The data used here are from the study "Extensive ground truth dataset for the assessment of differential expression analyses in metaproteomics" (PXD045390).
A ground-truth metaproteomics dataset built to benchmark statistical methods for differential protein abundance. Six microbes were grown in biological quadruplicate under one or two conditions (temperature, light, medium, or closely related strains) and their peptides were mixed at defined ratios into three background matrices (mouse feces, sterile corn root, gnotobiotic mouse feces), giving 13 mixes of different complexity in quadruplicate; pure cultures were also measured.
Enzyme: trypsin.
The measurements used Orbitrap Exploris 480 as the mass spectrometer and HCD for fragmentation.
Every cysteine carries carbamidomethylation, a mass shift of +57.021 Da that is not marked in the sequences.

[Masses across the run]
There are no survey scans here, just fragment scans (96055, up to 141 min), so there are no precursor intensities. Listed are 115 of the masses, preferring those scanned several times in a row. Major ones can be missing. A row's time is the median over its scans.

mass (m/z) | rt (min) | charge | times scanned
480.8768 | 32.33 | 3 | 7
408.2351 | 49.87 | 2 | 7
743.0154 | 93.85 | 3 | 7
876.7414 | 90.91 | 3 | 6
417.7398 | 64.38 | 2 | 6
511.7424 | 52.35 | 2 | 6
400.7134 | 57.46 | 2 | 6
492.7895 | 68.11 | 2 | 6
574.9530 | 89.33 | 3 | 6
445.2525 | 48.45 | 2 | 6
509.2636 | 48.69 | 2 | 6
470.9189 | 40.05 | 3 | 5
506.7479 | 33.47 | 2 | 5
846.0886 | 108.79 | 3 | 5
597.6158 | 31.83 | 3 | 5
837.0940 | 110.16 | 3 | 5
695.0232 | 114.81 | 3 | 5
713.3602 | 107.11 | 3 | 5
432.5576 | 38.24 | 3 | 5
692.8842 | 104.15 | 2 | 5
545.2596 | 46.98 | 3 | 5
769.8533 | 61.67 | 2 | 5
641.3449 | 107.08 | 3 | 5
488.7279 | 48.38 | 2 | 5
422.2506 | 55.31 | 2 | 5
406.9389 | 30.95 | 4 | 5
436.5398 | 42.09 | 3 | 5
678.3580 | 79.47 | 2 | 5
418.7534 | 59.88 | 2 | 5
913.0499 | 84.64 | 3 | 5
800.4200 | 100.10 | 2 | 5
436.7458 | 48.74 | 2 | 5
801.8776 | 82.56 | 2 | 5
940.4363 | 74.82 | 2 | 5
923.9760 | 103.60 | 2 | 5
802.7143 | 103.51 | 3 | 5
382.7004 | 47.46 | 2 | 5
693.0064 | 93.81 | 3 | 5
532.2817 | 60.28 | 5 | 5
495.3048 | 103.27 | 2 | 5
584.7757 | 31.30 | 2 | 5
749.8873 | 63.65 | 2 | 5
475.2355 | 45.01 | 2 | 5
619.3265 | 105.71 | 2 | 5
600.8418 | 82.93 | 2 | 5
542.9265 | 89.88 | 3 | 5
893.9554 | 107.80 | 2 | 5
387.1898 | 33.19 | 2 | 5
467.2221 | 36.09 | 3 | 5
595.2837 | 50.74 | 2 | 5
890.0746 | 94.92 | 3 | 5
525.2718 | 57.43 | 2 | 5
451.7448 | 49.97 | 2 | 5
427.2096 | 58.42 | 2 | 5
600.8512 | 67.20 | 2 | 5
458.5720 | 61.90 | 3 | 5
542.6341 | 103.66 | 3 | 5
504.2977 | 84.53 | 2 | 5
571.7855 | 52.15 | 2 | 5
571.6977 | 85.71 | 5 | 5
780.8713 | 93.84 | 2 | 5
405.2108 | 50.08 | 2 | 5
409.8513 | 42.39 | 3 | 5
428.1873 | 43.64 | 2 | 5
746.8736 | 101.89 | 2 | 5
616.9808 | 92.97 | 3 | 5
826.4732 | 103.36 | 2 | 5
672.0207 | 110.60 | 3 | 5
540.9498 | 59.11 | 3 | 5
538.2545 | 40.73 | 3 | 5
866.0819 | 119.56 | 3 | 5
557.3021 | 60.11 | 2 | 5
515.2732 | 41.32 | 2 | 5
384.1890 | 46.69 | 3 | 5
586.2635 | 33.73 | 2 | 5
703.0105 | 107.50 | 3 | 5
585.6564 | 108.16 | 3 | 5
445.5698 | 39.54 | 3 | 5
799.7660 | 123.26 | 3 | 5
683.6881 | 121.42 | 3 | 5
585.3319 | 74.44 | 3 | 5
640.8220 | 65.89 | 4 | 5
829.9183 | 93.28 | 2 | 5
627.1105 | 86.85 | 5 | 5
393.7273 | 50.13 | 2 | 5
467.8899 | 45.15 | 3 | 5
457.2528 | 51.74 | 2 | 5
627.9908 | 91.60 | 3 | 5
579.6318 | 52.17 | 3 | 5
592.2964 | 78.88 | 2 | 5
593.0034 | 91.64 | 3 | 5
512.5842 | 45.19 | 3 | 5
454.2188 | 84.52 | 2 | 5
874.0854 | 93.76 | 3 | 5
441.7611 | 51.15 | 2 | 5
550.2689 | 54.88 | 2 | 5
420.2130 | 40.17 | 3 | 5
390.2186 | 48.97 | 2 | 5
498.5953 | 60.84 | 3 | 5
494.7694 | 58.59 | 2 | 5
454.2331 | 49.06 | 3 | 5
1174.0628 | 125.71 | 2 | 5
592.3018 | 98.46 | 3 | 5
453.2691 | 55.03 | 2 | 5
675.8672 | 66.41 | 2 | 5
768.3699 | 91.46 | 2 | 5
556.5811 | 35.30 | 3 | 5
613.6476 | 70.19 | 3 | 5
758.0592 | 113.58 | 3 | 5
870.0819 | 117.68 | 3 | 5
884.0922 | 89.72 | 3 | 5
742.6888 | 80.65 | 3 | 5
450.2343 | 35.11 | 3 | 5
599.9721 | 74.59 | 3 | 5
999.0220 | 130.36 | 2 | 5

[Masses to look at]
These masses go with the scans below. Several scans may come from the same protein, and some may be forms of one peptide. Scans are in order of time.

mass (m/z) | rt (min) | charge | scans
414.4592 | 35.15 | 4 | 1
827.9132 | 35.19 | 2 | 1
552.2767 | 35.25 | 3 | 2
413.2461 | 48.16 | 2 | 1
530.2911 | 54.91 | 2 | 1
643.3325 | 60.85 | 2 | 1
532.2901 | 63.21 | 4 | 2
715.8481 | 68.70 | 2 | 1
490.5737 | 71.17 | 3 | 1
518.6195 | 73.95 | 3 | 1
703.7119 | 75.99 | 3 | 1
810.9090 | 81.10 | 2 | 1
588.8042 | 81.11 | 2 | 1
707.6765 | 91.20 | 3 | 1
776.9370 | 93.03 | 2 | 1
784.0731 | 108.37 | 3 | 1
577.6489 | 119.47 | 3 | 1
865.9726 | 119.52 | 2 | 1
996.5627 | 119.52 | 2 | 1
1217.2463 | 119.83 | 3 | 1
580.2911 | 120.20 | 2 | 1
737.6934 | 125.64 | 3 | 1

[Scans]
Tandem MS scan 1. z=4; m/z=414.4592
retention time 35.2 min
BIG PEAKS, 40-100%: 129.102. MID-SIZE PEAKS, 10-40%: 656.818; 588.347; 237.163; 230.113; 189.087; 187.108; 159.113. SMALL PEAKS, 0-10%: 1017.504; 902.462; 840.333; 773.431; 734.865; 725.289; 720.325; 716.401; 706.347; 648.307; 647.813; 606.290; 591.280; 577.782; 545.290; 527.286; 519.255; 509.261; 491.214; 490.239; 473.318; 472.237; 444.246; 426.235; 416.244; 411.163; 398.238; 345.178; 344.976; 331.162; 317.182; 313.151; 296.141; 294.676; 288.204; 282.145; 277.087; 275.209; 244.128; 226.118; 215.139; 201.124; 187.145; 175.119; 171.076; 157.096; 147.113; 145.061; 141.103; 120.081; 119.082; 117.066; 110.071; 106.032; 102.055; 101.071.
Assignments: {"int. GV-CO": 129.102, "y5": 588.347, "y12 2+": 656.818, "a2": 159.113, "b2": 187.108, "y4 2+": 237.163, "b5": 444.246, "b5-H2O": 426.235, "y4": 473.318, "y11 2+": 606.290, "y5 2+": 294.676, "imm H": 110.071, "imm E": 102.055, "int. SG": 145.061, "y10 2+": 577.782, "int. GV": 157.096, "b3": 244.128, "y9": 1017.504, "imm Q": 101.071, "y12-NH3 2+": 648.307, "y7": 773.431, "y1": 175.119, "y2": 288.204, "b3-H2O": 226.118, "int. SG-CO": 117.066, "y14 3+": 490.239, "int. SGVT": 345.178, "y15 3+": 519.255, "int. VT": 201.124, "y9 2+": 509.261, "y12-H2O 2+": 647.813, "y8": 902.462, "y13 2+": 706.347, "y14 2+": 734.865, "y6": 716.401, "int. TGHD": 411.163}
Proposed peptides: {"VSGVTGHDEGQN(deam)GKLR": "99%"}
Source protein: Pyrophosphate--fructose 6-phosphate 1-phosphotransferase (pfp, Q1ME18, Rhizobium johnstonii)

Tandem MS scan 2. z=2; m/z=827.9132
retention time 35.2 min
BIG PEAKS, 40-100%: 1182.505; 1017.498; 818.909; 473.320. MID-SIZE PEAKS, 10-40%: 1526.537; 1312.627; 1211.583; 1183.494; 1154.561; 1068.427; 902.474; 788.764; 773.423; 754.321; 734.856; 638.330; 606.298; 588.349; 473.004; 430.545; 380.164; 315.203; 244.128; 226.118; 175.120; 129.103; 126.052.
Same neutral mass as scan 1, in a different charge state and at about the same time. Shared peaks include that scan's y1, y4, y5, y7, y8, y9, y11 2+ and y14 2+.
Assignments: {"y4": 473.320, "b12": 1182.505, "y9": 1017.498, "p-H2O 2+": 818.909, "y12": 1312.627, "y11": 1211.583, "y14 2+": 734.856, "y1": 175.120, "b7": 638.330, "y10": 1154.561, "y8": 902.474, "y11 2+": 606.298, "y7": 773.423, "y5": 588.349, "b3-H2O": 226.118, "b3": 244.128}
Proposed peptides: {"VSGVTGHDEGQN(deam)GKLR": "98%"}
Source protein: Pyrophosphate--fructose 6-phosphate 1-phosphotransferase (pfp, Q1ME18, Rhizobium johnstonii)

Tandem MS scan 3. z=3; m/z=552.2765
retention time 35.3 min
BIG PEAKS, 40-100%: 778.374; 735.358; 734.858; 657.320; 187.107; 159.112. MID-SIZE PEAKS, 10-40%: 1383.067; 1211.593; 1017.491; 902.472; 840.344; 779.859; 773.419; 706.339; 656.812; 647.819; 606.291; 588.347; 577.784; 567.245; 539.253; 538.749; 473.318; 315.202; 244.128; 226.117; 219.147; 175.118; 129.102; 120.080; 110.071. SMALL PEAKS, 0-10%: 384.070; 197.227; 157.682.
Same neutral mass as scan 1, at another charge and at about the same time. The peaks in common include that scan's y7, y8, y9, y10 2+, y11 2+, y12 2+, y13 2+ and y14 2+.
Assignments: {"y15 2+": 778.374, "a2": 159.112, "y14 2+ isotope": 735.358, "y14 2+": 734.858, "b2": 187.107, "y12 2+ isotope": 657.320, "y12 2+": 656.812, "y4": 473.318, "y9": 1017.491, "b3-H2O": 226.117, "y5": 588.347, "y8": 902.472, "b3": 244.128, "imm H": 110.071, "y11 2+": 606.291, "y1": 175.118, "y7": 773.419, "y13 2+": 706.339, "y10 2+": 577.784}
Proposed peptides: {"VSGVTGHDEGQN(deam)GKLR": "99%"}
Source protein: Pyrophosphate--fructose 6-phosphate 1-phosphotransferase (pfp, Q1ME18, Rhizobium johnstonii)

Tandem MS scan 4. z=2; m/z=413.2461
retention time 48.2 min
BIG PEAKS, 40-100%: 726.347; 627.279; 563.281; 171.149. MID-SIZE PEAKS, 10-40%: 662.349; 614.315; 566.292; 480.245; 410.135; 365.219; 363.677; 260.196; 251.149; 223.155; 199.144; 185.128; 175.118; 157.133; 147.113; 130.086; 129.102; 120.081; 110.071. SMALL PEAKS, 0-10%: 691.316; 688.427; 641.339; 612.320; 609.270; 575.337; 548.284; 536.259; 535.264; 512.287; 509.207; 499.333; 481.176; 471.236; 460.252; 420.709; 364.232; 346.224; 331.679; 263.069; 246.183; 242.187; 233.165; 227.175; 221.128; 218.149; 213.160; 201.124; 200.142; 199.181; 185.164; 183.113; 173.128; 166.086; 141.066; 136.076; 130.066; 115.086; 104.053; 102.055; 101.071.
Assignments: {"y1": 147.113, "y1-H2O": 129.102, "imm H": 110.071, "y2": 260.196, "b2": 251.149, "b5": 566.292, "y1-NH3": 130.086, "a2": 223.155, "y5": 575.337, "y6": 688.427, "y2-H2O": 242.187, "b3": 364.232, "b3-H2O": 346.224, "b5-H2O": 548.284}
Proposed peptides: {"HLLSDLK": "99%"}
Source protein: Replication protein RepB (repBp8, Q1M9K4, Rhizobium johnstonii)
Looks chimeric with: VVM(ox)DFAK (2+), giving b2 199.144, y2 218.149, y3 365.219, y4 480.245, y5 627.279, y6 726.347

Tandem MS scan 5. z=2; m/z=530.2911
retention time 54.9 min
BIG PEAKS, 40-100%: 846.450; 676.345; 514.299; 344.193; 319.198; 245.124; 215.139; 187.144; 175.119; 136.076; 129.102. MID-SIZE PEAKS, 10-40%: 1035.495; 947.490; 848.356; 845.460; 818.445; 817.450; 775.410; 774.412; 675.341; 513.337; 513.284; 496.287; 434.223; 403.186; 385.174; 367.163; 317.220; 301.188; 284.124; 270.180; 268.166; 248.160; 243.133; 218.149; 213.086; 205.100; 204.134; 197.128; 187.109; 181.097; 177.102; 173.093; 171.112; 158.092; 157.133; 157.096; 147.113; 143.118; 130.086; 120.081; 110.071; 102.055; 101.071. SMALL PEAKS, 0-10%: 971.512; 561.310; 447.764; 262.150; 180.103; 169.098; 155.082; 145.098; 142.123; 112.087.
Assignments: {"y1": 175.119, "a2": 187.144, "b2": 215.139, "b2-H2O": 197.128, "y6": 675.341, "b3-H2O": 268.166, "y8": 845.460, "y1-NH3": 158.092, "y7": 774.412, "y5": 561.310, "imm R-NH3": 112.087}
Proposed peptides: {"LTAVNSDALR": "99%"}
Source protein: Transmembrane protein (RL0044, Q1MNC0, Rhizobium johnstonii)

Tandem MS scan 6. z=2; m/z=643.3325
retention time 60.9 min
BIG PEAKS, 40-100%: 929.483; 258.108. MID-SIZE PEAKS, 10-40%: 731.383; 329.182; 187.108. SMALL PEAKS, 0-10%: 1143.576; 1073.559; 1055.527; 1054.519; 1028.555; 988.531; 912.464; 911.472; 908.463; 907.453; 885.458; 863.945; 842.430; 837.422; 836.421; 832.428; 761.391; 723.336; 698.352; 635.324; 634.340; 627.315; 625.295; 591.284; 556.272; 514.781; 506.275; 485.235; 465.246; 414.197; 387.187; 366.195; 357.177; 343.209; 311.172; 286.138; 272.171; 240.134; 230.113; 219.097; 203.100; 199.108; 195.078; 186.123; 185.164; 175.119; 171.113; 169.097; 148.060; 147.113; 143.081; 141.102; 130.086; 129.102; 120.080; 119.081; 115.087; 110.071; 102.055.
Assignments: {"y8": 929.483, "b3": 258.108, "a4": 329.182, "y6": 731.383, "b2": 143.081, "y6 2+": 366.195, "b4": 357.177, "a3": 230.113, "y8 2+": 465.246, "int. PT": 199.108, "int. PT-CO": 171.113, "y7": 832.428, "a2": 115.087, "int. AP": 169.097, "y8-H2O": 911.472, "y10": 1143.576, "y2": 272.171, "y9 2+": 514.781, "y8-NH3": 912.464, "int. ADV": 286.138, "y4": 506.275, "y1": 175.119, "y3": 343.209, "y9": 1028.555, "int. AP-CO": 141.102}
Proposed peptides: {"AADVPTPQYAPR": "99%"}
Source protein: Replication protein RepB (repBp8, Q1M9K4, Rhizobium johnstonii)

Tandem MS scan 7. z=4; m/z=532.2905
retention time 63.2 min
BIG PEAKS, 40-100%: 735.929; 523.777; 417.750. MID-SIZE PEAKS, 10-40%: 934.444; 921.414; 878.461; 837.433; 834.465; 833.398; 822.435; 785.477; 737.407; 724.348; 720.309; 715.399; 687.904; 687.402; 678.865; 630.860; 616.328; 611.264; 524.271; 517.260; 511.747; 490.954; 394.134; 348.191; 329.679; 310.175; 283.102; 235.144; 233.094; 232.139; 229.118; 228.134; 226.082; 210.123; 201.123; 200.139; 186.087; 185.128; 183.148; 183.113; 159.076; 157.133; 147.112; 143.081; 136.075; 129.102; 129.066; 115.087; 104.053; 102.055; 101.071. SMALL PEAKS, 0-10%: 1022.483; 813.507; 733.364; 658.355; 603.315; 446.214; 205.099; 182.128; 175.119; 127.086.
Assignments: {"y13 2+": 735.929, "y11 2+": 630.860, "y6 2+": 329.679, "y13 3+": 490.954, "b3-H2O": 283.102, "b2-H2O": 226.082, "imm Q": 101.071, "a1": 102.055, "y12 2+ isotope": 687.904, "y12 2+": 687.402, "y2": 232.139, "y1": 175.119, "y6": 658.355}
Proposed peptides: {"ENGQQVPILVRPHPTVEGR": "90%"}
Source protein: Replication protein RepB (repBp8, Q1M9K4, Rhizobium johnstonii)

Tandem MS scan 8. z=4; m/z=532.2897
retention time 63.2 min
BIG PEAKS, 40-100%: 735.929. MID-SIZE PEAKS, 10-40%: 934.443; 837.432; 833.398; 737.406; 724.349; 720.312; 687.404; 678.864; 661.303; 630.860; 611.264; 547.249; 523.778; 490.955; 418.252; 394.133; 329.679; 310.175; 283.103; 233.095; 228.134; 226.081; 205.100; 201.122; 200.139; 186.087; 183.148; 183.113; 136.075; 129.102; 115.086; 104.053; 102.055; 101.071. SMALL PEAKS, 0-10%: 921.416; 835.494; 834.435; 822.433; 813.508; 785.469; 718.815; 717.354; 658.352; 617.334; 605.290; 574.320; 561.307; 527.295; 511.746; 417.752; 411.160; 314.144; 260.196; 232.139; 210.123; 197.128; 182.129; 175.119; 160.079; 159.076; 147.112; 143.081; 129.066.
Same precursor as scan 7 and at about the same time. The peaks in common include scan 7's y1, y2, y6, y6 2+, y11 2+, y12 2+, y13 2+ and y13 3+.
Assignments: {"y13 2+": 735.929, "y13 3+": 490.955, "y11 2+": 630.860, "y6 2+": 329.679, "b3-H2O": 283.103, "b2-H2O": 226.081, "y12 2+": 687.404, "a1": 102.055, "imm Q": 101.071, "y2": 232.139, "y10 2+": 574.320, "y14 2+": 785.469, "int. GQQ": 314.144, "b4-H2O": 411.160, "y1": 175.119, "y6": 658.352}
Proposed peptides: {"ENGQQVPILVRPHPTVEGR": "99%"}
Source protein: Replication protein RepB (repBp8, Q1M9K4, Rhizobium johnstonii)
Looks chimeric with: MTIDDDLSR (2+), giving b2 233.095, y5 605.290, y6 720.312, y7 833.398, y8 934.443

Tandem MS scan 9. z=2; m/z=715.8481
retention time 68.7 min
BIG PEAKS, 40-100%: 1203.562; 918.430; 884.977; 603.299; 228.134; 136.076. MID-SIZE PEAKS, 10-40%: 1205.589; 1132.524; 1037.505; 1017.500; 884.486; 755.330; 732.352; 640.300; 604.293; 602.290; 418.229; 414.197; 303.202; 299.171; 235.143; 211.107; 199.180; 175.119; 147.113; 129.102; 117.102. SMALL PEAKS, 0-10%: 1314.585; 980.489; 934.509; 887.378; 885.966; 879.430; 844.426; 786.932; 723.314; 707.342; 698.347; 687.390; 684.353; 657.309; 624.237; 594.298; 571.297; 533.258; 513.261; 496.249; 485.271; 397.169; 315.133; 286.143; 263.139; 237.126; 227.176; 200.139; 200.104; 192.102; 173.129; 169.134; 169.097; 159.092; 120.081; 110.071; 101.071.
Assignments: {"y11": 1203.562, "b2": 228.134, "y8": 918.430, "y10": 1132.524, "y6": 604.293, "b2-NH3": 211.107, "y7": 732.352, "b4": 414.197, "y9": 1017.500, "b3": 299.171, "y11 2+": 602.290, "y1-H2O": 129.102, "y3": 303.202, "y4": 418.229, "y1": 147.113, "y12-NH3": 1314.585, "y12-H2O 2+": 657.309, "a2": 200.139, "b4-NH3": 397.169, "b5": 513.261, "imm Q": 101.071, "int. QA": 200.104, "y5": 533.258, "imm W": 159.092, "a5": 485.271, "p-NH3 2+": 707.342}
Proposed peptides: {"VQADVWQADDGVK": "99%"}
Source protein: Replication protein RepB (repBp8, Q1M9K4, Rhizobium johnstonii)

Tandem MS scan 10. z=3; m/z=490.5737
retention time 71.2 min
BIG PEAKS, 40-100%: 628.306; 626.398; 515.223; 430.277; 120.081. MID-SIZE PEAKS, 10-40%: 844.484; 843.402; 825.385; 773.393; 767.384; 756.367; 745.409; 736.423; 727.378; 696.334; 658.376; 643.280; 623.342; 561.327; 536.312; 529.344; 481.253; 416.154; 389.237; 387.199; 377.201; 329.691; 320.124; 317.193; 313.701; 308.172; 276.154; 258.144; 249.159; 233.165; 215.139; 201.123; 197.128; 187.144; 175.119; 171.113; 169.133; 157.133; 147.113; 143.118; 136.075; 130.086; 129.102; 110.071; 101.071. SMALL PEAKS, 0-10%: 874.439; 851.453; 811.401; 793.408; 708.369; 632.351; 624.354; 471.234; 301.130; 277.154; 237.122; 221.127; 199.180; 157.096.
Assignments: {"imm F": 120.081, "y1": 147.113, "y7": 773.393, "imm H": 110.071, "imm Y": 136.075, "y1-H2O": 129.102, "y7-NH3": 756.367, "y7 2+": 387.199, "y1-NH3": 130.086, "b3": 320.124, "y8": 874.439}
Proposed peptides: {"DGFIYTPHYAASK": "65%", "something else": "35%"}
Source protein: Short-chain dehydrogenase/reductase (RL2725, Q1MFR0, Rhizobium johnstonii), if the peptide is right
Looks chimeric with: HYDVIVSPAITEK (3+), giving y2 276.154, b2 301.130, y3 377.201, b3 416.154, b4 515.223, y5 561.327, b5 628.306, y6 658.376, b6 727.378, y7 745.409

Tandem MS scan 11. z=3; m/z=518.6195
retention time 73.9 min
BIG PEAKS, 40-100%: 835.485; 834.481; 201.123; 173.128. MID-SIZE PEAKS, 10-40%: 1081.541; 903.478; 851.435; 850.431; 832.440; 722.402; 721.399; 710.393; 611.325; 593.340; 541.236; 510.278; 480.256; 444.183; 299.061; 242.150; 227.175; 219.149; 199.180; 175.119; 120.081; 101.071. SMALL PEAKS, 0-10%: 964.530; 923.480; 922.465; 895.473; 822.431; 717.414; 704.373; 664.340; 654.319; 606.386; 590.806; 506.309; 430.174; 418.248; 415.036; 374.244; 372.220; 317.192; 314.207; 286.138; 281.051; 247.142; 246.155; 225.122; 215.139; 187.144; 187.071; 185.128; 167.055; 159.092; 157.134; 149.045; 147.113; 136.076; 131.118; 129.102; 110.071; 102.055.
Assignments: {"a2": 199.180, "imm F": 120.081, "y4": 510.278, "y5": 611.325, "b2": 227.175, "y1": 175.119, "imm Q": 101.071, "y6": 710.393, "y10": 1081.541, "y8": 895.473, "imm H": 110.071, "y12 2+": 664.340, "y11 2+": 590.806, "b3": 374.244, "imm E": 102.055, "int. VGE": 286.138}
Proposed peptides: {"LLFVGEGQVTPTHR": "99%"}
Source protein: D-lyxose ketol-isomerase (RL0648, Q1MLL1, Rhizobium johnstonii)
Looks chimeric with: TVLQLYAAR (2+), giving b2 201.123, y2 246.155, b3 314.207, y3 317.192, y4 480.256, y5 593.340, y6 721.399, y7 834.481

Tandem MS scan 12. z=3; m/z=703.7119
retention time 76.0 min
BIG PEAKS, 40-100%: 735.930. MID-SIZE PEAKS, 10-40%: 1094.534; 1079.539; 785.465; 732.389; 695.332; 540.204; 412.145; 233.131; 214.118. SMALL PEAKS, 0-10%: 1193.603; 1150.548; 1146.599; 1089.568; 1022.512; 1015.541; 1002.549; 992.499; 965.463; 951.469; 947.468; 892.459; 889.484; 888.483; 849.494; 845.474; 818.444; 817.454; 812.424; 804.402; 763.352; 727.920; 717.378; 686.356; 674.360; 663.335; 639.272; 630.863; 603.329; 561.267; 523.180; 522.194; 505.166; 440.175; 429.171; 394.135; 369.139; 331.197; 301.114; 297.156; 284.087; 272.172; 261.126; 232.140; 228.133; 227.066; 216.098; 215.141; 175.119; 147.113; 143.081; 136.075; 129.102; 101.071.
Against scan 8, the neutral mass is about 17.02 Da lighter. Shared peaks include scan 8's y1, y2, y11 2+, y13 2+ and y14 2+.
Assignments: {"y13 2+": 735.930, "b5": 540.204, "b4": 412.145, "y14 2+": 785.465, "y15 2+": 849.494, "b6": 639.272, "b4-H2O": 394.135, "imm Q": 101.071, "b5-NH3": 523.180, "b5-H2O": 522.194, "b2": 227.066, "b3": 284.087, "y2": 232.140, "y1": 175.119, "y11 2+": 630.863, "y8": 892.459, "int. QV": 228.133}
Proposed peptides: {"EN(-nh3)GQQVPILVRPHPTVEGR": "65%", "ENGQ(-nh3)QVPILVRPHPTVEGR": "10%", "something else": "25%"}
Source protein: Replication protein RepB (repBp8, Q1M9K4, Rhizobium johnstonii), if the peptide is right

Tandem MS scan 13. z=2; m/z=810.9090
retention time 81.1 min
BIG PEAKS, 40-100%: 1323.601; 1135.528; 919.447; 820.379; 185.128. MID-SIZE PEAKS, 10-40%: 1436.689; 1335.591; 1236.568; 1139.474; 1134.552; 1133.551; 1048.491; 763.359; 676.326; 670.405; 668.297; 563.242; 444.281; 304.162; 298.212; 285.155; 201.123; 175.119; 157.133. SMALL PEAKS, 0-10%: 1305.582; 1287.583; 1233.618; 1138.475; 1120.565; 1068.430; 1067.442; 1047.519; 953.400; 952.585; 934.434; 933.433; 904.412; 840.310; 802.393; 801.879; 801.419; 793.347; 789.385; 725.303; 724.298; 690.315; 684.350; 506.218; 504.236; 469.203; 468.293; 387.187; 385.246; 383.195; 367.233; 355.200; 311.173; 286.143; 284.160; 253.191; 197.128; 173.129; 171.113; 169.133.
Assignments: {"y8": 820.379, "y11": 1135.528, "y13": 1323.601, "b2": 185.128, "y9": 919.447, "y12": 1236.568, "y10": 1048.491, "y5": 563.242, "a2": 157.133, "y2": 304.162, "b3": 298.212, "y7": 763.359, "y6": 676.326, "y1": 175.119, "y14": 1436.689, "int. LS": 201.123, "b4": 385.246, "int. LG": 171.113, "int. LS-CO": 173.129, "y4": 506.218, "p-NH3 2+": 802.393, "y13-H2O": 1305.582, "b4-H2O": 367.233, "b7-H2O": 684.350}
Proposed peptides: {"ALLSTSEVGSLGSDER": "99%"}
Source protein: Replication protein RepB (repBp8, Q1M9K4, Rhizobium johnstonii)

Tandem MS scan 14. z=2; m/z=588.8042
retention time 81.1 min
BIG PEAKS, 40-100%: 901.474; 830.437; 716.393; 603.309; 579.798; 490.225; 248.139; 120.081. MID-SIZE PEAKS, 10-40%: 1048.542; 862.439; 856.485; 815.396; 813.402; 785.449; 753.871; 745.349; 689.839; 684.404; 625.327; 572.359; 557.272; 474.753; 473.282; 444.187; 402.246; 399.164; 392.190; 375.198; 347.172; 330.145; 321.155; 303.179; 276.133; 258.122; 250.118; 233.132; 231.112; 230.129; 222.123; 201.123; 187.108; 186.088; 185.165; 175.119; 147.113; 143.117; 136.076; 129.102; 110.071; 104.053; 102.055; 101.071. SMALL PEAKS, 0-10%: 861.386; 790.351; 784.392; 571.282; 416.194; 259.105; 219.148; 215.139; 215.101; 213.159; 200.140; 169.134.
Assignments: {"y8": 901.474, "y5": 603.309, "p-H2O 2+": 579.798, "y4": 490.225, "imm F": 120.081, "a2": 248.139, "y7": 830.437, "y6": 716.393, "y3": 375.198, "y1": 175.119, "b5-NH3": 557.272, "int. AN": 186.088, "b4-NH3": 444.187, "a1": 101.071, "b2": 276.133, "b3-NH3": 330.145, "b2-H2O": 258.122, "y9": 1048.542, "b3": 347.172, "imm E": 102.055, "y7-NH3": 813.402, "b7-H2O": 784.392, "b2-NH3": 259.105}
Proposed peptides: {"QFANLLDAER": "99%"}
Source protein: Pyrophosphate--fructose 6-phosphate 1-phosphotransferase (pfp, Q1ME18, Rhizobium johnstonii)

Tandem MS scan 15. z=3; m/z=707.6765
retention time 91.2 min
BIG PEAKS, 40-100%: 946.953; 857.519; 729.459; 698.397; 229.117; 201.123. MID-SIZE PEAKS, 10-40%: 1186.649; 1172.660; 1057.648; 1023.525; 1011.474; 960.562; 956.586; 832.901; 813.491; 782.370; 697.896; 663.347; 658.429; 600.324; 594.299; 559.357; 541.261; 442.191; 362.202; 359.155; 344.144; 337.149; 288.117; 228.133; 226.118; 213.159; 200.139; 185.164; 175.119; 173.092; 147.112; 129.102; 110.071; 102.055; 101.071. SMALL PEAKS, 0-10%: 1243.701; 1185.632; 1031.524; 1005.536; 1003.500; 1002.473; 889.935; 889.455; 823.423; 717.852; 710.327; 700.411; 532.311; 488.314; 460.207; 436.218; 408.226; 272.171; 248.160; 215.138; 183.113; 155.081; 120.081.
Assignments: {"a2": 201.123, "b2": 229.117, "y16 2+": 946.953, "y14 2+": 832.901, "b3": 344.144, "y1-H2O": 129.102, "y1": 147.112, "y17 2+": 1011.474, "y3": 362.202, "y3-NH3 2+": 173.092, "y6": 663.347, "y13 2+": 782.370, "imm E": 102.055, "y2": 248.160, "y12 2+": 717.852, "y9": 1005.536, "y5": 532.311, "y17-H2O 2+": 1002.473}
Proposed peptides: {"VEDLTENEWDKVMAVNTK": "99%"}
Source protein: Short-chain dehydrogenase/reductase (RL2725, Q1MFR0, Rhizobium johnstonii)
Looks chimeric with: ATADTVQAVATLVR (2+), giving y1 175.119, b4 359.155, y4 488.314, y5 559.357, y7 729.459, y8 857.519, y9 956.586, y11 1172.660, y12 1243.701

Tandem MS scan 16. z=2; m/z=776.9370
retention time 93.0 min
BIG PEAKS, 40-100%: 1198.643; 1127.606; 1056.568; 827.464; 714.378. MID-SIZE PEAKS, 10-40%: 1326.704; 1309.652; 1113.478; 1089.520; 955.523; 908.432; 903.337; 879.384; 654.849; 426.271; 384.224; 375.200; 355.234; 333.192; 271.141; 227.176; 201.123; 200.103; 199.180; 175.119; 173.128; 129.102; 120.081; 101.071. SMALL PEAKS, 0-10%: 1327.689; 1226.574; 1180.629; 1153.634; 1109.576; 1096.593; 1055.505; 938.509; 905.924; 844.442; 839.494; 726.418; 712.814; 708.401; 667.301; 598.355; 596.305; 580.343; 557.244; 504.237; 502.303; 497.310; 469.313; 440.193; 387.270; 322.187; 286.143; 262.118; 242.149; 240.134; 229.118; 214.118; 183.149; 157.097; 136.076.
Assignments: {"y6": 714.378, "y9": 1056.568, "y11": 1198.643, "y10": 1127.606, "y7": 827.464, "a2": 199.180, "imm Q": 101.071, "b3": 355.234, "y8": 955.523, "y1": 175.119, "b2": 227.176, "b4": 426.271, "int. QA": 200.103, "y12": 1326.704, "y12-H2O 2+": 654.849, "int. QAA": 271.141, "int. IQAA": 384.224, "b5": 497.310, "y4": 502.303, "b7": 726.418, "int. IQ": 242.149, "b6-H2O": 580.343, "y3": 387.270, "b7-H2O": 708.401, "b8": 839.494, "y11-H2O": 1180.629, "b6": 598.355, "a5": 469.313}
Proposed peptides: {"LIQAATQLPDDVIR": "99%"}
Source protein: Replication protein RepB (repBp8, Q1M9K4, Rhizobium johnstonii)

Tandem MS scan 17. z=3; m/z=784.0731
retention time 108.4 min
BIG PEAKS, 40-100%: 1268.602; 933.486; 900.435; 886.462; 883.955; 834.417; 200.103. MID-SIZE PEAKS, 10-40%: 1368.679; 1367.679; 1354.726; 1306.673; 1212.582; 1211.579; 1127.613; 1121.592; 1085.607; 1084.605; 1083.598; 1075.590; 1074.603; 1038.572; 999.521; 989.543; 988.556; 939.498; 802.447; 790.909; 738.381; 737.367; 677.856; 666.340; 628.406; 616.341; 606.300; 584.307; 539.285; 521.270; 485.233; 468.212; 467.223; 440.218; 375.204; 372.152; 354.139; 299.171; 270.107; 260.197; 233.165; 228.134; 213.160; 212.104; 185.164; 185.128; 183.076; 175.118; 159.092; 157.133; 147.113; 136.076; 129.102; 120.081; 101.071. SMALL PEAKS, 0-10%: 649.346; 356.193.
Assignments: {"y16 2+": 883.955, "y15 2+": 834.417, "y17 2+": 933.486, "y8": 939.498, "b5-H2O": 467.223, "y7": 802.447, "b4-H2O": 354.139, "b5-NH3": 468.212, "b5": 485.233, "y1": 175.118, "y9": 1038.572, "b7-NH3": 666.340, "y5": 616.341, "y14 2+": 790.909, "b4": 372.152, "imm Q": 101.071, "b6": 584.307}
Proposed peptides: {"EGANLVVSANEDLVHSVAEQIR": "90%"}
Source protein: Short-chain dehydrogenase/reductase (RL2725, Q1MFR0, Rhizobium johnstonii)
Looks chimeric with: AQVGPDVYASWFAR (2+), giving b2 200.103, b3 299.171, b4 356.193, y7 900.435, y10 1211.579, y11 1268.602, y12 1367.679

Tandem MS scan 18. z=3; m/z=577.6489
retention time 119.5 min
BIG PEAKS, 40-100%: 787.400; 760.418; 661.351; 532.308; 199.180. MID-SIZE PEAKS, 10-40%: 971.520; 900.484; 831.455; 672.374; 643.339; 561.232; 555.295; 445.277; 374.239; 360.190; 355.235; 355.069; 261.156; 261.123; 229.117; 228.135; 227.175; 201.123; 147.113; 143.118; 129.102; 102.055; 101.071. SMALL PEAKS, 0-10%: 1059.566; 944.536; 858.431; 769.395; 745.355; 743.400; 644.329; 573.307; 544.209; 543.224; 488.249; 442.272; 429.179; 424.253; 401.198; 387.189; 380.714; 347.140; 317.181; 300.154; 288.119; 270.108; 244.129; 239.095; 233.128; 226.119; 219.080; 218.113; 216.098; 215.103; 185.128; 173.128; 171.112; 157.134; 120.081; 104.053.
Assignments: {"y6": 661.351, "y7": 760.418, "y5": 532.308, "b7": 787.400, "a2": 199.180, "y8": 831.455, "y2": 261.156, "b2": 227.175, "int. DL": 229.117, "int. AV-CO": 143.118, "y1-H2O": 129.102, "int. DL-CO": 201.123, "y6-H2O": 643.339, "y3": 374.239, "b3": 355.235, "b9": 971.520, "b6": 672.374, "b8": 900.484, "imm Q": 101.071, "y4": 445.277, "b5-H2O": 555.295, "y1": 147.113, "imm E": 102.055, "int. LN": 228.135, "y10": 1059.566, "b5": 573.307, "int. AV": 171.112, "y6-NH3": 644.329, "int. LA-CO": 157.134, "y9": 944.536, "b4-H2O": 424.253, "int. DLA": 300.154, "int. VD": 215.103, "int. LA": 185.128, "int. QS": 216.098, "y2-NH3": 244.129, "int. ESA": 288.119, "int. QSM": 347.140, "imm M": 104.053, "y7-NH3": 743.400, "int. ESA-H2O": 270.108, "b7-H2O": 769.395, "int. AVES": 387.189, "y7 2+": 380.714, "int. SM": 219.080}
Proposed peptides: {"LIQSMVDLAVESALNK": "99%"}
Source protein: Pyrophosphate--fructose 6-phosphate 1-phosphotransferase (pfp, Q1ME18, Rhizobium johnstonii)

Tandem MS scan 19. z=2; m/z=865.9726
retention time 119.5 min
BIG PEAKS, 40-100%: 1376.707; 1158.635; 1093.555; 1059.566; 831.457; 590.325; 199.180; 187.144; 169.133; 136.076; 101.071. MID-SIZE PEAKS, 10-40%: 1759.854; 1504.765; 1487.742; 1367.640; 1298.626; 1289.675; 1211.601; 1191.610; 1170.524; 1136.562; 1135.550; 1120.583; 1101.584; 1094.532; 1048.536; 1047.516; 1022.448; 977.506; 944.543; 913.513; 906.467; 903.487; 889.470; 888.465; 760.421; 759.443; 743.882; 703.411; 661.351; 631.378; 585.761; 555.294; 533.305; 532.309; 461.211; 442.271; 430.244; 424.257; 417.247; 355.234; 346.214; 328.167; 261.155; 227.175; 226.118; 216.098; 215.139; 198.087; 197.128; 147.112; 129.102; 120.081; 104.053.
Same neutral mass as scan 18, in a different charge state and at about the same time. Recurring here: that scan's y1, y2, y5, y6, y7, y8, y9 and y10.
Assignments: {"y10": 1059.566, "y11": 1158.635, "y13": 1376.707, "a2": 199.180, "y8": 831.457, "imm Q": 101.071, "y7": 760.421, "y12": 1289.675, "y6": 661.351, "b2": 227.175, "y9": 944.543, "b3": 355.234, "y5": 532.309, "y14": 1504.765, "y14-H2O 2+": 743.882, "y2": 261.155, "b4": 442.271, "b4-H2O": 424.257, "int. QS": 216.098, "y1": 147.112, "y14-NH3": 1487.742, "y1-H2O": 129.102, "int. QS-H2O": 198.087, "imm M": 104.053, "b5-H2O": 555.294}
Proposed peptides: {"LIQSMVDLAVESALNK": "99%"}
Source protein: Pyrophosphate--fructose 6-phosphate 1-phosphotransferase (pfp, Q1ME18, Rhizobium johnstonii)
Looks chimeric with: AAGFNPEAYTLYSYAAM(ox)QTIAGAAK (3+), giving y5 417.247, b5 461.211, y7 631.378, y9 906.467, y10 977.506, y12 1211.601

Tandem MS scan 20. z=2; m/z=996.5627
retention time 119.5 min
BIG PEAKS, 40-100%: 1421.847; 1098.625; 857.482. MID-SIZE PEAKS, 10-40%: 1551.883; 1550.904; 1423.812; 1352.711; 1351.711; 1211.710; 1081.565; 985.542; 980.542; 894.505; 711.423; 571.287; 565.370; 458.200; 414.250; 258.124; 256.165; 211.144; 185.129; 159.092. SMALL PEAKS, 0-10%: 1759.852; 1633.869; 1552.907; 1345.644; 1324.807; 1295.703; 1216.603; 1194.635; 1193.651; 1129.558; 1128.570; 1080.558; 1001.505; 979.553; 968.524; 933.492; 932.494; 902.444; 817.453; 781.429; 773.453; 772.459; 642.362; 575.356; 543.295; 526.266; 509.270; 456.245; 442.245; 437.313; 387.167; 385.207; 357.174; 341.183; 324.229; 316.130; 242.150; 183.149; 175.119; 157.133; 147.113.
Assignments: {"y13": 1421.847, "y8": 857.482, "y10": 1098.625, "y9": 985.542, "imm W": 159.092, "b5": 571.287, "b2": 185.129, "b3": 256.165, "y11": 1211.710, "int. AAWE": 458.200, "int. PL": 211.144, "int. PLILQ": 565.370, "a4": 414.250, "y13 2+": 711.423, "b8": 894.505, "int. AW": 258.124, "y1": 175.119, "int. PLI": 324.229, "a5": 543.295, "b4": 442.245, "int. LQ": 242.150, "b7": 781.429, "a2": 157.133, "int. PL-CO": 183.149, "int. WEPL": 526.266, "int. WE": 316.130, "int. PLIL": 437.313, "y5": 575.356, "int. AWE": 387.167, "y9-NH3": 968.524}
Proposed peptides: {"LAAWEPLILQPGQSVTIR": "99%"}
Source protein: D-lyxose ketol-isomerase (RL0648, Q1MLL1, Rhizobium johnstonii)

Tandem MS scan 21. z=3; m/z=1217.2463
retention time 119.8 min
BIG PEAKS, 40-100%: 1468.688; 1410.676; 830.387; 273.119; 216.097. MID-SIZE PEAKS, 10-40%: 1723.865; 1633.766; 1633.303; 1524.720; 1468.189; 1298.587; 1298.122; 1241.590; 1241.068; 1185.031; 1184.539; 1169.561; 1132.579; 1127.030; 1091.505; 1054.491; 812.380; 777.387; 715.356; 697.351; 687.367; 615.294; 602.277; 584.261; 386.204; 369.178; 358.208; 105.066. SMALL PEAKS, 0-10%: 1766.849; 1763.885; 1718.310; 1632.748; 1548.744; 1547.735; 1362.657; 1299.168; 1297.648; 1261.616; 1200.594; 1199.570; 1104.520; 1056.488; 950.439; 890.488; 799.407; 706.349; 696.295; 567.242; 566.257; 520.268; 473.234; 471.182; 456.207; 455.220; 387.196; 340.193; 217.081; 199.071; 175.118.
Assignments: {"y25 2+": 1410.676, "b3": 273.119, "b14": 1468.688, "b8": 830.387, "b2": 216.097, "y20 2+": 1127.030, "b4": 386.204, "a4": 358.208, "y21 2+ isotope": 1185.031, "y9": 1054.491, "y26 2+": 1468.189, "b6-H2O": 584.261, "y11": 1298.587, "b6": 602.277, "b7": 715.356, "y27 2+": 1524.720, "y22 2+": 1241.068, "y21 2+": 1184.539, "y19 2+": 1091.505, "b8-H2O": 812.380, "b4-NH3": 369.178, "b7-H2O": 697.351, "b11": 1169.561, "a7": 687.367, "y23 2+": 1297.648, "b15-NH3": 1548.744, "b10": 1056.488, "y29 2+": 1632.748, "y1": 175.118, "int. SE": 217.081, "b5": 473.234, "b5-H2O": 455.220, "b5-NH3": 456.207, "b2-NH3": 199.071, "b15-H2O": 1547.735, "b26 2+": 1362.657}
Proposed peptides: {"SQGLSELDPELIDAPSVTDRLDEDGAQFEEFAR": "99%"}
Source protein: Replication protein RepB (repBp8, Q1M9K4, Rhizobium johnstonii)

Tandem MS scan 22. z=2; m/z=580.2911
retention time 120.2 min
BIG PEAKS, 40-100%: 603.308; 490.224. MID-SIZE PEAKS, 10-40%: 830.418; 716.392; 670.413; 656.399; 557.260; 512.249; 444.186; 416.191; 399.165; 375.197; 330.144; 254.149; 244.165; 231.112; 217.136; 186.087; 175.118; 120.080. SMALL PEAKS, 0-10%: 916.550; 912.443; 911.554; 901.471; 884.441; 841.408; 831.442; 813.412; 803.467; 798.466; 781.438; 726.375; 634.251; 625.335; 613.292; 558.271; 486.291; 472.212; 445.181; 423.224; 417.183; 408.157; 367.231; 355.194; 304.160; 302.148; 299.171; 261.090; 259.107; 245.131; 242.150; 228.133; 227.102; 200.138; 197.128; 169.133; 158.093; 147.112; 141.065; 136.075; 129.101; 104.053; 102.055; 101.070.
Relative to scan 14, the neutral mass is about 17.03 Da lighter. Recurring here: scan 14's y1, y3, y4, y5, y6 and y8. Shifted by that mass: that scan's b2 to 259.107, b3 to 330.144.
Assignments: {"y5": 603.308, "y4": 490.224, "y6": 716.392, "y3": 375.197, "b4": 444.186, "int. AN": 186.087, "a2": 231.112, "b3": 330.144, "y1": 175.118, "a4": 416.191, "imm F": 120.080, "y7-NH3": 813.412, "int. NL-CO": 200.138, "y2": 304.160, "y8-NH3": 884.441, "a3": 302.148, "int. ANL": 299.171, "b2": 259.107, "imm Q": 101.070, "y4-H2O": 472.212, "int. NL": 228.133, "y8": 901.471, "y1-NH3": 158.093, "imm E": 102.055}
Proposed peptides: {"(pyro)-QFANLLDAER": "99%"}
Source protein: Pyrophosphate--fructose 6-phosphate 1-phosphotransferase (pfp, Q1ME18, Rhizobium johnstonii)
Looks chimeric with: MEFPEPVIQIAIEPK (3+), giving y1 147.112, y2 244.165, b2 261.090, b3 408.157, y4 486.291, b5 634.251, y6 670.413, y7 798.466, y8 911.554

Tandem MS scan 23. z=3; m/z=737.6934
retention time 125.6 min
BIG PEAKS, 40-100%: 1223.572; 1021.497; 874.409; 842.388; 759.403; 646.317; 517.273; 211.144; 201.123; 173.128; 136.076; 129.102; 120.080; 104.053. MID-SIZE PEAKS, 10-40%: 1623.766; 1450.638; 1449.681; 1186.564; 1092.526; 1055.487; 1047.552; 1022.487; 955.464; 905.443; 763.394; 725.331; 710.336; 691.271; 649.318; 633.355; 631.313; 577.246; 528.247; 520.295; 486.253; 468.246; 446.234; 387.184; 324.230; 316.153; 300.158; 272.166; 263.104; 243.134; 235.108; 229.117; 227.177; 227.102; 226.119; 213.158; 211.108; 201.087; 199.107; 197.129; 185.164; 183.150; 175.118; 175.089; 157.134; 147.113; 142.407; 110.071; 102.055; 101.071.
Assignments: {"imm F": 120.080, "a2": 173.128, "y8": 874.409, "y9": 1021.497, "imm Y": 136.076, "y5": 517.273, "y6": 646.317, "b2": 201.123, "y7": 759.403, "y11": 1223.572, "imm M": 104.053, "int. LP": 211.144, "int. PE": 227.102, "b4": 387.184, "b5": 486.253, "y10": 1092.526, "int. FD": 263.104, "y13": 1449.681, "int. IDA": 300.158, "b5-H2O": 468.246, "int. ID": 229.117, "y4": 446.234, "int. LP-CO": 183.150, "y1": 175.118, "b6-H2O": 631.313, "int. PEMAFD": 691.271, "int. PE-CO": 199.107, "imm E": 102.055, "b3": 316.153, "y13 2+": 725.331, "b6": 649.318, "int. EA": 201.087, "int. LE": 243.134, "int. FD-CO": 235.108}
Proposed peptides: {"SIDAVYLPEMAFDLEAEAAR": "99%"}
Source protein: Pyrophosphate--fructose 6-phosphate 1-phosphotransferase (pfp, Q1ME18, Rhizobium johnstonii)

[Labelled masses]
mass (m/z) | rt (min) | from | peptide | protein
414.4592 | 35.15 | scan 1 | VSGVTGHDEGQN(deam)GKLR | pfp
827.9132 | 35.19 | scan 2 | VSGVTGHDEGQN(deam)GKLR | pfp
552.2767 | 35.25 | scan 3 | VSGVTGHDEGQN(deam)GKLR | pfp
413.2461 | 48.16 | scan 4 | HLLSDLK | repBp8
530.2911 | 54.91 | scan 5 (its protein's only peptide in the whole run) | LTAVNSDALR | Transmembrane protein (Q1MNC0) (rests on one peptide)
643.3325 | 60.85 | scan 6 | AADVPTPQYAPR | repBp8
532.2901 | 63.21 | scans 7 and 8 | ENGQQVPILVRPHPTVEGR | repBp8
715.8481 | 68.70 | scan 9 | VQADVWQADDGVK | repBp8
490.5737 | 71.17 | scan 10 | DGFIYTPHYAASK (uncertain) | Short-chain dehydrogenase/reductase (Q1MFR0), if the peptide is right
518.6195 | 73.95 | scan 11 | LLFVGEGQVTPTHR | D-lyxose ketol-isomerase (Q1MLL1)
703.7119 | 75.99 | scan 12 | EN(-nh3)GQQVPILVRPHPTVEGR (uncertain) | repBp8, if the peptide is right
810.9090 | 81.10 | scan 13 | ALLSTSEVGSLGSDER | repBp8
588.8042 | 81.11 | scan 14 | QFANLLDAER | pfp
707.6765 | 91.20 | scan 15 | VEDLTENEWDKVMAVNTK | Short-chain dehydrogenase/reductase (Q1MFR0)
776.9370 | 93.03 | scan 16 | LIQAATQLPDDVIR | repBp8
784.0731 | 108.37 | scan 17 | EGANLVVSANEDLVHSVAEQIR | Short-chain dehydrogenase/reductase (Q1MFR0)
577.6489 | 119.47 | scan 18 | LIQSMVDLAVESALNK | pfp
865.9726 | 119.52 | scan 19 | LIQSMVDLAVESALNK | pfp
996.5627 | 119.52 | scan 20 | LAAWEPLILQPGQSVTIR | D-lyxose ketol-isomerase (Q1MLL1)
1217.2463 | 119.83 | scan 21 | SQGLSELDPELIDAPSVTDRLDEDGAQFEEFAR | repBp8
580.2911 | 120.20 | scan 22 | (pyro)-QFANLLDAER | pfp
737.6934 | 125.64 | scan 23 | SIDAVYLPEMAFDLEAEAAR | pfp

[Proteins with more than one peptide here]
- Scans 1, 2, 3, 14, 18, 19, 22 and 23: 4 peptides of Pyrophosphate--fructose 6-phosphate 1-phosphotransferase (pfp, Q1ME18, Rhizobium johnstonii). These scans cover residues 231-250, 307-316 and 338-369 of its 403 residues.
- Scans 4, 6, 7, 8, 9, 13, 16 and 21: 7 peptides of Replication protein RepB (repBp8, Q1M9K4, Rhizobium johnstonii). These scans cover residues 5-11, 25-36, 51-83, 87-105, 187-200, 231-246 and 264-276 of its 319 residues. Scan 12 may belong here too.
- Scans 11 and 20: 2 peptides of D-lyxose ketol-isomerase (RL0648, Q1MLL1, Rhizobium johnstonii). These scans cover residues 89-102 and 147-164 of its 223 residues.
- Scans 15 and 17: 2 peptides of Short-chain dehydrogenase/reductase (RL2725, Q1MFR0, Rhizobium johnstonii). These scans cover residues 29-50 and 98-115 of its 260 residues. Scan 10 may belong here too.